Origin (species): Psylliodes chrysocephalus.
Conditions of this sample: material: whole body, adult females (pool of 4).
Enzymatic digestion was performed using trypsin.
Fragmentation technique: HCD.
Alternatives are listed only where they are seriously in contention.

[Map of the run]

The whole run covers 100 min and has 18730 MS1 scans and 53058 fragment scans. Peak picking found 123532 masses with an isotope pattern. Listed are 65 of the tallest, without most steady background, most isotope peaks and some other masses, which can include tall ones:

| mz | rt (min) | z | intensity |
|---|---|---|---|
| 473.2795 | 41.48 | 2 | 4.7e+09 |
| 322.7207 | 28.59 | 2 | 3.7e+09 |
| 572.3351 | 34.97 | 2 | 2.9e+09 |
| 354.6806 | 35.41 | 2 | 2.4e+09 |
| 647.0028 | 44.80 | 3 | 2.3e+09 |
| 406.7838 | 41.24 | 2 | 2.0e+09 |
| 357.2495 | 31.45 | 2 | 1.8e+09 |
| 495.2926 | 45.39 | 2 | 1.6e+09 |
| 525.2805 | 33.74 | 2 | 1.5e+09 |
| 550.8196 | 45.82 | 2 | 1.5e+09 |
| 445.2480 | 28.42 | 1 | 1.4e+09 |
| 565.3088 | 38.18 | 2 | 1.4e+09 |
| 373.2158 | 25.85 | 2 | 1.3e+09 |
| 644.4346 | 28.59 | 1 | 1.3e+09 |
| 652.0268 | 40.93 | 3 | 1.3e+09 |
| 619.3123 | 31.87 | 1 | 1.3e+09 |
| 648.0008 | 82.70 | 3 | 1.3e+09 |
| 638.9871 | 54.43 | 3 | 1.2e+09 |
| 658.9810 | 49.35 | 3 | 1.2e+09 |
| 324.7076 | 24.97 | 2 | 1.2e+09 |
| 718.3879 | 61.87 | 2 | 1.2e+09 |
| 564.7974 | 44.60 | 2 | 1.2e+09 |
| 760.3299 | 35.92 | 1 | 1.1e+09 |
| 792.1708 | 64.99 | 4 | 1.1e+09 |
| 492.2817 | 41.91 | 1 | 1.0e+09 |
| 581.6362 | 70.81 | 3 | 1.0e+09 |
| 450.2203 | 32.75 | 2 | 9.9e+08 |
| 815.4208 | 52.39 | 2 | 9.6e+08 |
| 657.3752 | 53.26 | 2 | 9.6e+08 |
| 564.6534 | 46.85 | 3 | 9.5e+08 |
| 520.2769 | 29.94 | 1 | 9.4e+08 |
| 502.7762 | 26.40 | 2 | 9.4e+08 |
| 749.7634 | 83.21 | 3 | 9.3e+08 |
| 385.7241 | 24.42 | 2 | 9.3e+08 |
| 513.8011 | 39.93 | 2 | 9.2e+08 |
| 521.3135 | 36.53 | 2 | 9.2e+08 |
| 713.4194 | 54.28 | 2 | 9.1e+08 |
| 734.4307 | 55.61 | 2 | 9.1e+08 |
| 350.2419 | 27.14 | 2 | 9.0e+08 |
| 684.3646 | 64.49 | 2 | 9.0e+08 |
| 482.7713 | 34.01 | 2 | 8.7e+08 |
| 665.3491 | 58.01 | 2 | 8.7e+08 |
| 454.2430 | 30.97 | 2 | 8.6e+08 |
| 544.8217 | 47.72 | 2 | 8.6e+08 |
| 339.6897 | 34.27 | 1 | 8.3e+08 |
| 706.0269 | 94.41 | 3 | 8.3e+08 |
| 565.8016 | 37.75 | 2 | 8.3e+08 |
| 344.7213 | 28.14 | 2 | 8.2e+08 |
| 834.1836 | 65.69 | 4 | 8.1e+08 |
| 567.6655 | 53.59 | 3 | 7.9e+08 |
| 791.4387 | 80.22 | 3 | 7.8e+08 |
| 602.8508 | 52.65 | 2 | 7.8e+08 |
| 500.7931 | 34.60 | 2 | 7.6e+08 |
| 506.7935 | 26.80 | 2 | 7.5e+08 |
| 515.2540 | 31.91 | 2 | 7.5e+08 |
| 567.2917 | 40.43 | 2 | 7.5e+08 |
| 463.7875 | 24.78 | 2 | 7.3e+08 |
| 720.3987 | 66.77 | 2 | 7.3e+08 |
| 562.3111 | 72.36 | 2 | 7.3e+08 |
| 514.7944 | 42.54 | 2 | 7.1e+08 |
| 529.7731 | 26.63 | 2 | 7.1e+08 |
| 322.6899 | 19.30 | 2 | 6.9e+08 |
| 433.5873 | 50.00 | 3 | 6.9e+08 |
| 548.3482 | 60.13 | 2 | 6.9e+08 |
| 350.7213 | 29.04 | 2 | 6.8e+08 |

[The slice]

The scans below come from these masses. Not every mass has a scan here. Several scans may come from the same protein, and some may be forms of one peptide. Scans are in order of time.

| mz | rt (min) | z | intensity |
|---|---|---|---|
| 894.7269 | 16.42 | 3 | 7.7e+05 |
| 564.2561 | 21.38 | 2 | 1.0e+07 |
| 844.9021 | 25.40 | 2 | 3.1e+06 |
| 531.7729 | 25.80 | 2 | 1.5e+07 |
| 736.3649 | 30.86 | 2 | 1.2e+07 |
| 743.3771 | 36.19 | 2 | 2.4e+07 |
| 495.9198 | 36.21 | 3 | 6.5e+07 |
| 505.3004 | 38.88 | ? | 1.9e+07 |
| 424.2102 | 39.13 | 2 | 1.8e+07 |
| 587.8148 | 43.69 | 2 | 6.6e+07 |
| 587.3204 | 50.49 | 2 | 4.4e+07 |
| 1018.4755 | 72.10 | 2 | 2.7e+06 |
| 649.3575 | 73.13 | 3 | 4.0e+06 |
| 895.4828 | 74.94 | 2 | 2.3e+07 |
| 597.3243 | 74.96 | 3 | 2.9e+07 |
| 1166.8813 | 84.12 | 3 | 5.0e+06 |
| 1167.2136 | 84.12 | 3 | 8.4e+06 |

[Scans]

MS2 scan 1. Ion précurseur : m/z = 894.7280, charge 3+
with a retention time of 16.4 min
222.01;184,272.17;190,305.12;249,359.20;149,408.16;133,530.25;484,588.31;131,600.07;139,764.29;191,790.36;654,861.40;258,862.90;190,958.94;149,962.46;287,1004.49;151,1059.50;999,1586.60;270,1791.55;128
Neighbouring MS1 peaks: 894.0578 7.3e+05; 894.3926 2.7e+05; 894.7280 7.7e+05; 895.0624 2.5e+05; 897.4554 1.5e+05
Peak annotations: {"y2": 272.17, "y3": 359.20, "y10^2": 530.25, "y5": 588.31, "b8": 764.29, "y7": 790.36, "y8": 861.40, "y18^2": 958.94, "y9": 962.46, "y10": 1059.50}
Top candidate: SSASESQSPNTTTNDNPTASDQTSPR via the M+2 peak
Reliability: strong, 90%
Source protein: Maternal protein exuperantia (PSYICH_LOCUS9184, A0A9P0GGP8)

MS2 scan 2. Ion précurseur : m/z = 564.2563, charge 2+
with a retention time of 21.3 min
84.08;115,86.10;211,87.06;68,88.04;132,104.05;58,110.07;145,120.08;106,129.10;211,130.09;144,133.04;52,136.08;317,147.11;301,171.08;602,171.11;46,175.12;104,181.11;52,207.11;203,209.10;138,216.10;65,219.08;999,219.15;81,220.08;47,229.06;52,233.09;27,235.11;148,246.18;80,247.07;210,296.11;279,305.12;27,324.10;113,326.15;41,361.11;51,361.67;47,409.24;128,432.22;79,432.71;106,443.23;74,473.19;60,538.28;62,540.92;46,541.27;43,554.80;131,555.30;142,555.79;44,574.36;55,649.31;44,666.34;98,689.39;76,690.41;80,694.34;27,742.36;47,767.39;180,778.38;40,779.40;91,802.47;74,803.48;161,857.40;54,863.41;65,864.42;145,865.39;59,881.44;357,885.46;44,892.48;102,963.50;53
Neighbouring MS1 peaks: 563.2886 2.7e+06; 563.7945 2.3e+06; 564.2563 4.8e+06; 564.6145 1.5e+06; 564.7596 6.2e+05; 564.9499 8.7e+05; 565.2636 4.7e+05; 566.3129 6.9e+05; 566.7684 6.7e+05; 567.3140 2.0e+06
Peak annotations: {"immonium K-NH3": 84.08, "immonium N": 87.06, "a1": 88.04, "immonium M": 104.05, "y1-H2O": 129.10, "y1-NH3": 130.09, "immonium Y": 136.08, "y1": 147.11, "int. NT": 216.10, "a2": 219.08, "b2-H2O": 229.06, "y2": 246.18, "b2": 247.07, "b3": 361.11, "y3": 409.24, "y7-H2O^2": 432.22, "y7-NH3^2": 432.71, "y5-NH3": 649.31, "y5": 666.34, "y6": 767.39, "y7-NH3": 864.42, "y7": 881.44}
Top candidate: DMNTQEYVK
Reliability: very strong, 99%
Source protein: Maternal protein exuperantia (PSYICH_LOCUS9184, A0A9P0GGP8)

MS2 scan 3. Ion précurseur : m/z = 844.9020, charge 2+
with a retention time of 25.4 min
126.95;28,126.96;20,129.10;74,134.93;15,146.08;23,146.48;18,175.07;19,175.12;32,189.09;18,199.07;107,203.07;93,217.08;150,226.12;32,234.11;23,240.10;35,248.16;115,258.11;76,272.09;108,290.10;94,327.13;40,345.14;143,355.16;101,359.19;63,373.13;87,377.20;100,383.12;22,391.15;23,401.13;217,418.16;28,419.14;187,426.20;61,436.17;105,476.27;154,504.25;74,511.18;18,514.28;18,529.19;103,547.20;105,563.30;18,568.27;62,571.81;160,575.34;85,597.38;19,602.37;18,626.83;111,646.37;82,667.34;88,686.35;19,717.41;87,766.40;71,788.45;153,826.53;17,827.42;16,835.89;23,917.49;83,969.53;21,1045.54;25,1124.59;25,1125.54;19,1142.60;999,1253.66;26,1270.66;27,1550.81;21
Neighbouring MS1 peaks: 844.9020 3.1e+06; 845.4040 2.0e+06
Peak annotations: {"y1-H2O": 129.10, "a2": 175.07, "int. SE-CO": 189.09, "int. SE-H2O": 199.07, "b2": 203.07, "int. SE": 217.08, "int. QP": 226.12, "int. EQ-H2O": 240.10, "y2": 248.16, "int. EQ": 258.11, "b3-H2O": 272.09, "b3": 290.10, "int. SEQ-H2O": 327.13, "int. SEQ": 345.14, "int. EQP": 355.16, "y3-H2O": 359.19, "y3": 377.20, "a4": 391.15, "b4-H2O": 401.13, "b4": 419.14, "int. PQEA": 426.20, "y4": 476.27, "y10-H2O^2": 514.28, "b5-H2O": 529.19, "b5": 547.20, "y11-NH3^2": 563.30, "int. PQEAAA": 568.27, "y11^2": 571.81, "y5": 575.34, "y12-H2O^2": 626.83, "y6": 646.37, "y7": 717.41, "y8": 788.45, "y9": 917.49, "y10": 1045.54, "y11-H2O": 1124.59, "y11": 1142.60, "y12": 1270.66}
Top candidate: SDSEQPQEAAAVVETK
Reliability: very strong, 99%
Source protein: Maternal protein exuperantia (PSYICH_LOCUS9184, A0A9P0GGP8)

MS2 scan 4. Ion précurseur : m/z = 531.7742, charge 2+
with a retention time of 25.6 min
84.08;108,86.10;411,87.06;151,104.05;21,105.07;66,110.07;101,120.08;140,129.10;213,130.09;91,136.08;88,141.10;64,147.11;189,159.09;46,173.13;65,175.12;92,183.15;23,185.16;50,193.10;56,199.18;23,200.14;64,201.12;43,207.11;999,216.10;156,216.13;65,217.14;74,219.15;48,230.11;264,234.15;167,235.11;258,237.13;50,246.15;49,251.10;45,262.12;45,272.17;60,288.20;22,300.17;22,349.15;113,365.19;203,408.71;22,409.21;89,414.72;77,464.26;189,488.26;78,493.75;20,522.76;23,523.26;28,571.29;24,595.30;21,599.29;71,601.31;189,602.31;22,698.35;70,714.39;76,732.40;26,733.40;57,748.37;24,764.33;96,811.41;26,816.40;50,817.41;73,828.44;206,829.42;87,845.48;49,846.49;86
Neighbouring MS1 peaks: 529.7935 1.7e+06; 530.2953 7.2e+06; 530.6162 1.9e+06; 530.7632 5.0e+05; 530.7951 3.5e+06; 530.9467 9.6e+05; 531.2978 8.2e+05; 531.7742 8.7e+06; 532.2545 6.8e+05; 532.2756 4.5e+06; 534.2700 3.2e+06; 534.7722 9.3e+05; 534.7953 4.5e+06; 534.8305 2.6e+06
Peak annotations: {"immonium K-NH3": 84.08, "immonium L/I": 86.10, "immonium N": 87.06, "immonium M": 104.05, "immonium H": 110.07, "immonium F": 120.08, "y1-H2O": 129.10, "y1-NH3": 130.09, "y1": 147.11, "a2": 207.11, "y2-H2O": 216.13, "y2": 234.15, "b2": 235.11, "int. HV": 237.13, "int. FN": 262.12, "b3": 349.15, "y3": 365.19, "y7^2": 414.72, "y4": 464.26, "y8^2": 488.26, "prec-H2O^2": 522.76, "prec-NH3^2": 523.26, "b5": 599.29, "y5": 601.31, "b6": 698.35, "y6": 714.39, "y7-NH3": 811.41, "y7": 828.44}
Top candidate: SFNLHVMSK
Reliability: very strong, 99%
Source protein: Maternal protein exuperantia (PSYICH_LOCUS9184, A0A9P0GGP8)

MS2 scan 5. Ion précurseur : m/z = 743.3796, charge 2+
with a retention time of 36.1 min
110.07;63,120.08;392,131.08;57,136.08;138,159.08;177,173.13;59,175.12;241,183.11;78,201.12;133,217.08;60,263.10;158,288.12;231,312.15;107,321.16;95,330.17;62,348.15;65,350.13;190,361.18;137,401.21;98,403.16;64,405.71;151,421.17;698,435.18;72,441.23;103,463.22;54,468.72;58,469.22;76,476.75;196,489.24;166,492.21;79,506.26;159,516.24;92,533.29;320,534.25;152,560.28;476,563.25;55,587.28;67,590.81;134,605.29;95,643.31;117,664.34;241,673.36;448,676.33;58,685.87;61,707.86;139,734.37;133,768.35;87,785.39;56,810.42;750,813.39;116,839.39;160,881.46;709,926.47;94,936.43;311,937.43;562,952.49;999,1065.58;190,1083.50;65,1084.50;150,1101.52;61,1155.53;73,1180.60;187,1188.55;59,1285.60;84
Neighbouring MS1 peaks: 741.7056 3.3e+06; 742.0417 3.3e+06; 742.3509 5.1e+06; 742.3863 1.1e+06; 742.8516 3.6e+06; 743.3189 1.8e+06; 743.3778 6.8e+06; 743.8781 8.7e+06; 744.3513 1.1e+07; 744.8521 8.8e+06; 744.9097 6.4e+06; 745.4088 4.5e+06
Peak annotations: {"immonium H": 110.07, "immonium F": 120.08, "a2": 131.08, "b2": 159.08, "y1": 175.12, "int. FD": 263.10, "int. SFD": 350.13, "y3": 361.18, "b4-H2O": 403.16, "y7^2": 405.71, "b4": 421.17, "y8^2": 441.23, "int. SFDI": 463.22, "y9^2": 476.75, "y4": 489.24, "a5": 506.26, "b5-H2O": 516.24, "y10^2": 533.29, "b5": 534.25, "y5": 560.28, "b6-H2O": 587.28, "y11^2": 590.81, "b6": 605.29, "y12^2": 664.34, "y6": 673.36, "b7": 676.33, "y13^2": 707.86, "prec-H2O^2": 734.37, "a8": 785.39, "y7": 810.42, "b8": 813.39, "y8": 881.46, "b9": 926.47, "y9": 952.49, "y10": 1065.58, "y11": 1180.60}
Top candidate: ASFDIAAHLAQGER
Reliability: very strong, 99%
Source protein: Maternal protein exuperantia (PSYICH_LOCUS9184, A0A9P0GGP8)

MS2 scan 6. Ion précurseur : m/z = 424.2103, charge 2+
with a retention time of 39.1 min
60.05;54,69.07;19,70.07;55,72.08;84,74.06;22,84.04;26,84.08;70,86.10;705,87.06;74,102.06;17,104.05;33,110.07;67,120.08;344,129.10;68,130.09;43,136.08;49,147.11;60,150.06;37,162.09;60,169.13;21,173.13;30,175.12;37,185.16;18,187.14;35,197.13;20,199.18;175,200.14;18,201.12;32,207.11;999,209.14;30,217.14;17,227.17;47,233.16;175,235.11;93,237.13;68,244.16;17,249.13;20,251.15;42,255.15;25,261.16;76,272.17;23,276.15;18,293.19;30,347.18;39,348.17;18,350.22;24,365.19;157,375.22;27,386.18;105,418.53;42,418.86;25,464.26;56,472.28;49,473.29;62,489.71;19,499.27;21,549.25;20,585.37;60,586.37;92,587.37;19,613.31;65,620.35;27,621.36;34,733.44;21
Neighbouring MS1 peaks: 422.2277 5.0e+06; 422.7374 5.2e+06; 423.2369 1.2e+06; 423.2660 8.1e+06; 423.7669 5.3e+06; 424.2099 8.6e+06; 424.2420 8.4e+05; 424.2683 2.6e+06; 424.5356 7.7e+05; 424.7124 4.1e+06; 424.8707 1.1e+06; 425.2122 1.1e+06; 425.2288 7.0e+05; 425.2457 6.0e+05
Relative to scan 4, this peptide measures about 215.13 Da lighter. The peaks in common include that scan's b2. Shifted by that mass: that scan's y3 to 150.06 (y1 here), y4 to 249.13 (y2 here), y5 to 386.18 (y3 here), y6 to 499.27 (y4 here), y7 to 613.31 (y5 here).
Peak annotations: {"a1": 60.05, "immonium V": 72.08, "immonium L/I": 86.10, "immonium N": 87.06, "immonium M": 104.05, "immonium H": 110.07, "immonium F": 120.08, "y1": 150.06, "a2": 207.11, "int. HV-CO": 209.14, "b2": 235.11, "int. HV": 237.13, "y2": 249.13, "int. LH": 251.15, "int. LHV": 350.22, "int. NLH": 365.19, "y3": 386.18, "int. NLHV": 464.26, "y4": 499.27, "y5": 613.31}
Top candidate: SFNLHVM
Reliability: weak, 60%
Not ruled out: something unlisted (weak, 40%)
Source protein: Maternal protein exuperantia (PSYICH_LOCUS9184, A0A9P0GGP8), if the peptide is right

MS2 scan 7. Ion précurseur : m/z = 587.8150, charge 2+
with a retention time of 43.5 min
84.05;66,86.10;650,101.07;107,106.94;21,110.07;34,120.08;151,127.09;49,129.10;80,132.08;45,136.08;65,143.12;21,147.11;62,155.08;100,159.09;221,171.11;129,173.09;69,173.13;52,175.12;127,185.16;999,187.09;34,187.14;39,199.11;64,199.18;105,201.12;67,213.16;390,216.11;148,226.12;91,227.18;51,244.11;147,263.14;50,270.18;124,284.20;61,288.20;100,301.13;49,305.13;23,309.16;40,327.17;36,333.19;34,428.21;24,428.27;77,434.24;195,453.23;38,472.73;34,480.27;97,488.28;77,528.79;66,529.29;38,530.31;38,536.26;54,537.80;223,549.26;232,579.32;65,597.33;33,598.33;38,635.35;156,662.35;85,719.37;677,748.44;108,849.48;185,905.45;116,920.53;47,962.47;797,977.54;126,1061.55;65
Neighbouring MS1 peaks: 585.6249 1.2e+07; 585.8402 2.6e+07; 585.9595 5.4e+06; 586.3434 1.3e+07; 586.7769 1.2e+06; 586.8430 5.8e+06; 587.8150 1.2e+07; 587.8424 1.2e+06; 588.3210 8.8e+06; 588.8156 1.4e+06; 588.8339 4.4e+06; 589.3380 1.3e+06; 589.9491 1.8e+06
Peak annotations: {"immonium L/I": 86.10, "int. GI-CO": 143.12, "immonium W": 159.09, "int. GI": 171.11, "y1": 175.12, "a2": 185.16, "b2": 213.16, "int. GW-CO": 216.11, "int. GW": 244.11, "b3": 270.18, "int. GWG": 301.13, "y3": 333.19, "y4": 434.24, "y8^2": 453.23, "y9-H2O^2": 472.73, "y5": 549.26, "y6": 662.35, "y7": 719.37, "y8": 905.45, "y9": 962.47}
Top candidate: LVGWGIDTTGR
Reliability: very strong, 99%
Source protein: Maternal protein exuperantia (PSYICH_LOCUS9184, A0A9P0GGP8)
Probably mixed in: TPQTLFALER (2+), giving b2 199.11, b3 327.17, y4 488.28, y5 635.35, y6 748.44, y7 849.48, y8 977.54

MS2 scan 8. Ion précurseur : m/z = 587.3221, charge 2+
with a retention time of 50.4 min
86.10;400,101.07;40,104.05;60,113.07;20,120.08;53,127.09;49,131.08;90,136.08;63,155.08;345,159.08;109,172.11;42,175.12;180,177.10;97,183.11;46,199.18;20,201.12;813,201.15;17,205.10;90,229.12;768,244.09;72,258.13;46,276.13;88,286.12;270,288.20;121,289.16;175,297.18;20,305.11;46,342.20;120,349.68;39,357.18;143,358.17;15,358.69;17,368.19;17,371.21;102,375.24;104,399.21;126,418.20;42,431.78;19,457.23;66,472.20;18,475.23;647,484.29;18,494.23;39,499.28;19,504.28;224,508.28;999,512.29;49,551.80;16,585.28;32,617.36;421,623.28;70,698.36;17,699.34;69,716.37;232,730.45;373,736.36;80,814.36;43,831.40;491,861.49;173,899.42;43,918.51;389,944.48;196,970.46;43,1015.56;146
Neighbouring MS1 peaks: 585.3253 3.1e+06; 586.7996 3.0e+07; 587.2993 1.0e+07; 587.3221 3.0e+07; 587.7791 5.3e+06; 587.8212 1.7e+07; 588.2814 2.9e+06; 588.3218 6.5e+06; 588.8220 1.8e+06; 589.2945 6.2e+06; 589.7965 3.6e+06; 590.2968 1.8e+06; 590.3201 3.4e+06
Peak annotations: {"immonium L/I": 86.10, "immonium M": 104.05, "a2": 131.08, "b2": 159.08, "y1": 175.12, "int. PGM": 286.12, "y2": 288.20, "y3": 375.24, "int. PGML": 399.21, "y9-H2O^2": 499.28, "y4": 504.28, "y9^2": 508.28, "int. PGMLL": 512.29, "y10^2": 551.80, "y5": 617.36, "y6": 730.45, "y7": 861.49, "y8": 918.51, "y9": 1015.56}
Top candidate: ASPGMLLESLR
Reliability: strong, 90%
Source protein: Maternal protein exuperantia (PSYICH_LOCUS9184, A0A9P0GGP8)
Probably mixed in: DLLDQIGEGGR (2+), giving b2 229.12, y3 289.16, b3 342.20, y4 418.20, b4 457.23, y5 475.23, b5 585.28, y7 716.37, y8 831.40, y9 944.48

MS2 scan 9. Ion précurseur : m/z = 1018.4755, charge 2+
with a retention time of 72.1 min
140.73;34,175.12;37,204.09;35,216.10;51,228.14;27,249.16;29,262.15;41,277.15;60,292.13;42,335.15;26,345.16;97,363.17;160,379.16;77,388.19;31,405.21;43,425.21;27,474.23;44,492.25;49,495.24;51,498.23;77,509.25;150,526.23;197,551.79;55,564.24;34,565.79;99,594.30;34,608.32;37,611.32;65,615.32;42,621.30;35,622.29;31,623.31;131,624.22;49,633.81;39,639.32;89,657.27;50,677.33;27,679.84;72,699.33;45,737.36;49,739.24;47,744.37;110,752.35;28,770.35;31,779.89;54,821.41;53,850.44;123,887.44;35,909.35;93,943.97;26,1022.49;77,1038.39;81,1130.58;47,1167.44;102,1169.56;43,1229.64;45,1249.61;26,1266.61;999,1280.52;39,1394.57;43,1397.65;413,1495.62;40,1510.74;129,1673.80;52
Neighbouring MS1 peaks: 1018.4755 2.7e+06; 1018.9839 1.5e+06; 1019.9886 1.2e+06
Peak annotations: {"y1": 175.12, "int. SQ": 216.10, "int. LN": 228.14, "int. YI-CO": 249.16, "y2": 262.15, "int. YI": 277.15, "int. QY": 292.13, "b3-H2O": 345.16, "b3": 363.17, "int. SQY": 379.16, "int. QYI": 405.21, "y3": 425.21, "y8-H2O^2": 474.23, "int. SQYI": 492.25, "a4": 498.23, "b4": 526.23, "a5": 611.32, "b5-H2O": 621.30, "b5-NH3": 622.29, "y5": 623.31, "y11^2": 633.81, "b5": 639.32, "y12^2": 699.33, "y6": 737.36, "b6-H2O": 752.35, "b6": 770.35, "y7": 850.44, "y9": 1022.49, "y10": 1169.56, "y11": 1266.61, "y12": 1397.65, "y13": 1510.74, "y14": 1673.80}
Top candidate: FSQYIMPFGDLNPTYSR
Reliability: strong, 90%
Source protein: Maternal protein exuperantia (PSYICH_LOCUS9184, A0A9P0GGP8)

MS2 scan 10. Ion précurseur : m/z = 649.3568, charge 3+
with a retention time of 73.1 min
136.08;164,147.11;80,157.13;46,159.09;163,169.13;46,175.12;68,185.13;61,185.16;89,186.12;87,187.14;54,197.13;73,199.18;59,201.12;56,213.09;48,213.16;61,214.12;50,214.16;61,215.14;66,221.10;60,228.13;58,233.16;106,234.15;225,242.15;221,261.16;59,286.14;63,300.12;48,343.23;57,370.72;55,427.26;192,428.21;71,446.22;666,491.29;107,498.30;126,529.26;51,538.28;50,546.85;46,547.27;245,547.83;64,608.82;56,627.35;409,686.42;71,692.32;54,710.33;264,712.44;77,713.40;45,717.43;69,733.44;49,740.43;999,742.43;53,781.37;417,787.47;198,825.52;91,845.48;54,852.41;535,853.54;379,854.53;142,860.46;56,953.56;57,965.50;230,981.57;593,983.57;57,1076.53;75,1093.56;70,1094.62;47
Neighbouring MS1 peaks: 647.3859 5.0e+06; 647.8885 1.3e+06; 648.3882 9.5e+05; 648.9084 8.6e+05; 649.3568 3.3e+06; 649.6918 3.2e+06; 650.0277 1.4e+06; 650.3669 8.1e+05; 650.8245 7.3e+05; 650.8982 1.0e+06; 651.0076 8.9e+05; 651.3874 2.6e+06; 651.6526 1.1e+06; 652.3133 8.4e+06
Peak annotations: {"immonium Y": 136.08, "y1": 147.11, "int. IA-CO": 157.13, "int. IA": 185.13, "int. PD": 213.09, "int. IQ-CO": 214.16, "y2": 234.15, "int. IQ": 242.15, "int. PDS": 300.12, "b6^2": 370.72, "b7^2": 427.26, "y4-H2O": 428.21, "y4": 446.22, "b8^2": 491.29, "b4": 498.30, "y5-H2O": 529.26, "y10-H2O^2": 538.28, "y5": 547.27, "b9^2": 547.83, "b5": 627.35, "y6-H2O": 692.32, "y6": 710.33, "b6": 740.43, "y7": 781.37, "y8": 852.41, "y9": 965.50, "b8": 981.57, "y10-NH3": 1076.53, "y10": 1093.56}
Top candidate: RLIDEIIQIAAYTPDSK
Reliability: very strong, 99%
Source protein: Maternal protein exuperantia (PSYICH_LOCUS9184, A0A9P0GGP8)

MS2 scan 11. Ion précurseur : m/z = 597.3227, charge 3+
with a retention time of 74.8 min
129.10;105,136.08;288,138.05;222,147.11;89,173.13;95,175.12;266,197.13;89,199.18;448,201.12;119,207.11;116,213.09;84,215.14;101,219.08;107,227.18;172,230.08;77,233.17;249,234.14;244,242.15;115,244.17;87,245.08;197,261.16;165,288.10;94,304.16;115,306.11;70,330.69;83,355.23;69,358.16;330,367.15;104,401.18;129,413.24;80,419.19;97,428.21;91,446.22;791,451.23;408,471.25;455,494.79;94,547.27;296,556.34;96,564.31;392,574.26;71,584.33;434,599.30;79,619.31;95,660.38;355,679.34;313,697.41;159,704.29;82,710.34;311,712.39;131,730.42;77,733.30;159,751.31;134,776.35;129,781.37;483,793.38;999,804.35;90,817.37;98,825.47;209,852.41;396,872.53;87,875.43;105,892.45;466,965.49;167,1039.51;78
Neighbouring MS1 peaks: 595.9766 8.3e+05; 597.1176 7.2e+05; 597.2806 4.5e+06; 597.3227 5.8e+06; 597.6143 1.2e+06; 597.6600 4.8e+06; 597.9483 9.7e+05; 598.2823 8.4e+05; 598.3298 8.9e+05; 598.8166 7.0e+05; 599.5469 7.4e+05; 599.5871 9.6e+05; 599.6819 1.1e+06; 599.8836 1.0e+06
Against scan 10, this peptide measures about 156.10 Da lighter. Shared peaks include that scan's y1, y2, y4, y5, y6, y7, y8 and y9. Moved by the same mass: scan 10's b5 to 471.25 (b4 here), b6 to 584.33 (b5 here), b8 to 825.47 (b7 here).
Peak annotations: {"y1-H2O": 129.10, "immonium Y": 136.08, "y1": 147.11, "a2": 199.18, "b2": 227.18, "y2": 234.14, "int. IIQ": 355.23, "int. IDE": 358.16, "y4-H2O": 428.21, "y4": 446.22, "b4": 471.25, "y5": 547.27, "b5": 584.33, "b6": 697.41, "y6": 710.34, "y7": 781.37, "b7": 825.47, "y8": 852.41, "y9": 965.49}
Top candidate: LIDEIIQIAAYTPDSK
Reliability: very strong, 99%
Source protein: Maternal protein exuperantia (PSYICH_LOCUS9184, A0A9P0GGP8)

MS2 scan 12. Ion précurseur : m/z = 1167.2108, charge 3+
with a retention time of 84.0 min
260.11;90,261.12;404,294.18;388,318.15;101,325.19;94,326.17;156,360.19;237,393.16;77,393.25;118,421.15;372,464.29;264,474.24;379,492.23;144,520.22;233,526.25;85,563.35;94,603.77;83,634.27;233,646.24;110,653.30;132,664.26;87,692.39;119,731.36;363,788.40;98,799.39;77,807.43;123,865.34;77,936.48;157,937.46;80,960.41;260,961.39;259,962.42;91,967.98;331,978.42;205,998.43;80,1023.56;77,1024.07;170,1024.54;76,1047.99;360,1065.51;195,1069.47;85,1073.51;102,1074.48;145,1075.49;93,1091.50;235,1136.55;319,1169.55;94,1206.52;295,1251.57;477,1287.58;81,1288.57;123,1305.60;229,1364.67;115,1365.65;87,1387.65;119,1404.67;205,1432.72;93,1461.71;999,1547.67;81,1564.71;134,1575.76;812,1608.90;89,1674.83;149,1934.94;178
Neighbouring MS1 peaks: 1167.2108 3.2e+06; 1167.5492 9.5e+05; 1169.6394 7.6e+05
Peak annotations: {"int. VC(cam)": 260.11, "int. PY": 261.12, "y2": 294.18, "int. NPI": 325.19, "int. PID": 326.17, "int. PYV": 360.19, "y3": 393.25, "int. C(cam)PY": 421.15, "y4": 464.29, "int. PYVN": 474.24, "int. VC(cam)PY": 520.22, "int. PIDAE": 526.25, "y5": 563.35, "b6-H2O": 646.24, "b6": 664.26, "y6": 692.39, "y13^2": 731.36, "y7": 807.43, "b8": 865.34, "y8": 936.48, "b9-H2O": 960.41, "b9-NH3": 961.39, "y17^2": 967.98, "b9": 978.42, "y18^2": 1047.99, "y9": 1065.51, "b10-NH3": 1074.48, "b10": 1091.50, "y10": 1136.55, "b11": 1206.52, "y11": 1251.57, "b12-H2O": 1287.58, "b12-NH3": 1288.57, "b12": 1305.60, "y12": 1364.67, "b13-NH3": 1387.65, "b13": 1404.67, "y13": 1461.71, "b14-NH3": 1547.67, "b14": 1564.71, "y14": 1575.76, "y15": 1674.83, "y17": 1934.94}
Top candidate: EYAGNESNLIDVVC(cam)PYVNPIDAEEDEVAVFK via the M+1 peak
Reliability: very strong, 99%
Source protein: Maternal protein exuperantia (PSYICH_LOCUS9184, A0A9P0GGP8)

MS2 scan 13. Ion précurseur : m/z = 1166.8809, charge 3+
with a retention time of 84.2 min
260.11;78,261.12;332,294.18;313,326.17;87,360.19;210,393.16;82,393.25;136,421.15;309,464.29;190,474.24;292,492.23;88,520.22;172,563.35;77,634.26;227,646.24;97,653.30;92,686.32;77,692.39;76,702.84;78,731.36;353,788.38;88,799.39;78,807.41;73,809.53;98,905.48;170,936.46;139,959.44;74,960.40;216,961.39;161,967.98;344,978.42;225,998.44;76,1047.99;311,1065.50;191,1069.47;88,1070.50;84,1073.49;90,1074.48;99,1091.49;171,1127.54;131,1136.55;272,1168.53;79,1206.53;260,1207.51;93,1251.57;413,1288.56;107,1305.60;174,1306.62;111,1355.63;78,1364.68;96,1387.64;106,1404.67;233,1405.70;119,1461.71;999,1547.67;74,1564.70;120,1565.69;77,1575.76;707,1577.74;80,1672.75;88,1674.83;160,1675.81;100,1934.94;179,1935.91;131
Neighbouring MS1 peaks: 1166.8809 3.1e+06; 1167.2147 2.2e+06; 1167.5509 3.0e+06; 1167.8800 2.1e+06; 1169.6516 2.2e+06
Peak annotations: {"int. VC(cam)": 260.11, "int. PY": 261.12, "y2": 294.18, "int. PID": 326.17, "int. PYV": 360.19, "y3": 393.25, "int. C(cam)PY": 421.15, "y4": 464.29, "int. PYVN": 474.24, "int. VC(cam)PY": 520.22, "y5": 563.35, "b6-H2O": 646.24, "y6": 692.39, "y13^2": 731.36, "y14^2": 788.38, "y7": 807.41, "y8": 936.46, "b9-H2O": 960.40, "b9-NH3": 961.39, "y17^2": 967.98, "b9": 978.42, "y18^2": 1047.99, "y9": 1065.50, "b10-H2O": 1073.49, "b10-NH3": 1074.48, "b10": 1091.49, "y10": 1136.55, "b11": 1206.53, "y11": 1251.57, "b12-NH3": 1288.56, "b12": 1305.60, "b13-NH3": 1387.64, "b13": 1404.67, "y13": 1461.71, "b14-NH3": 1547.67, "b14": 1564.70, "y14": 1575.76, "y15": 1674.83, "y17": 1934.94}
Top candidate: EYAGNESNLIDVVC(cam)PYVNPIDAEEDEVAVFK
Reliability: very strong, 99%
Source protein: Maternal protein exuperantia (PSYICH_LOCUS9184, A0A9P0GGP8)

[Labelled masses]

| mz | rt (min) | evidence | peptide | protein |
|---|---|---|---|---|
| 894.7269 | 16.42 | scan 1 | SSASESQSPNTTTNDNPTASDQTSPR via the M+2 peak | Maternal protein exuperantia (A0A9P0GGP8) |
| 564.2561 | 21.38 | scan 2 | DMNTQEYVK | Maternal protein exuperantia (A0A9P0GGP8) |
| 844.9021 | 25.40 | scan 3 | SDSEQPQEAAAVVETK | Maternal protein exuperantia (A0A9P0GGP8) |
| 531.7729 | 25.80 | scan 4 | SFNLHVMSK | Maternal protein exuperantia (A0A9P0GGP8) |
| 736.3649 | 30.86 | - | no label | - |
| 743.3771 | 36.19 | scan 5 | ASFDIAAHLAQGER | Maternal protein exuperantia (A0A9P0GGP8) |
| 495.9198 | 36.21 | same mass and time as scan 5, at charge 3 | ASFDIAAHLAQGER | Maternal protein exuperantia (A0A9P0GGP8) |
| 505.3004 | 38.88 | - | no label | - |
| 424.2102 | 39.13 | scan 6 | SFNLHVM (uncertain) | Maternal protein exuperantia (A0A9P0GGP8), if the peptide is right |
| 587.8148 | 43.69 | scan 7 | LVGWGIDTTGR | Maternal protein exuperantia (A0A9P0GGP8) |
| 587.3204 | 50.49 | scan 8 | ASPGMLLESLR | Maternal protein exuperantia (A0A9P0GGP8) |
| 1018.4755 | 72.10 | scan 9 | FSQYIMPFGDLNPTYSR | Maternal protein exuperantia (A0A9P0GGP8) |
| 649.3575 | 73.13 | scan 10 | RLIDEIIQIAAYTPDSK | Maternal protein exuperantia (A0A9P0GGP8) |
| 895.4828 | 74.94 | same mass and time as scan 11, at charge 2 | LIDEIIQIAAYTPDSK | Maternal protein exuperantia (A0A9P0GGP8) |
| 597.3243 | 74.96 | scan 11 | LIDEIIQIAAYTPDSK | Maternal protein exuperantia (A0A9P0GGP8) |
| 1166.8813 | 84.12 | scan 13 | EYAGNESNLIDVVC(cam)PYVNPIDAEEDEVAVFK | Maternal protein exuperantia (A0A9P0GGP8) |
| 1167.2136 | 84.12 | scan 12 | EYAGNESNLIDVVC(cam)PYVNPIDAEEDEVAVFK via the M+1 peak | Maternal protein exuperantia (A0A9P0GGP8) |

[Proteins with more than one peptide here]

- Scans 1, 2, 3, 4, 5, 7, 8, 9, 10, 11, 12 and 13: 11 peptides of Maternal protein exuperantia (PSYICH_LOCUS9184, A0A9P0GGP8). These scans cover residues 34-78, 95-103, 139-149, 181-189, 208-221, 232-262 and 377-418 of its 435 residues. Scan 6 may belong here too.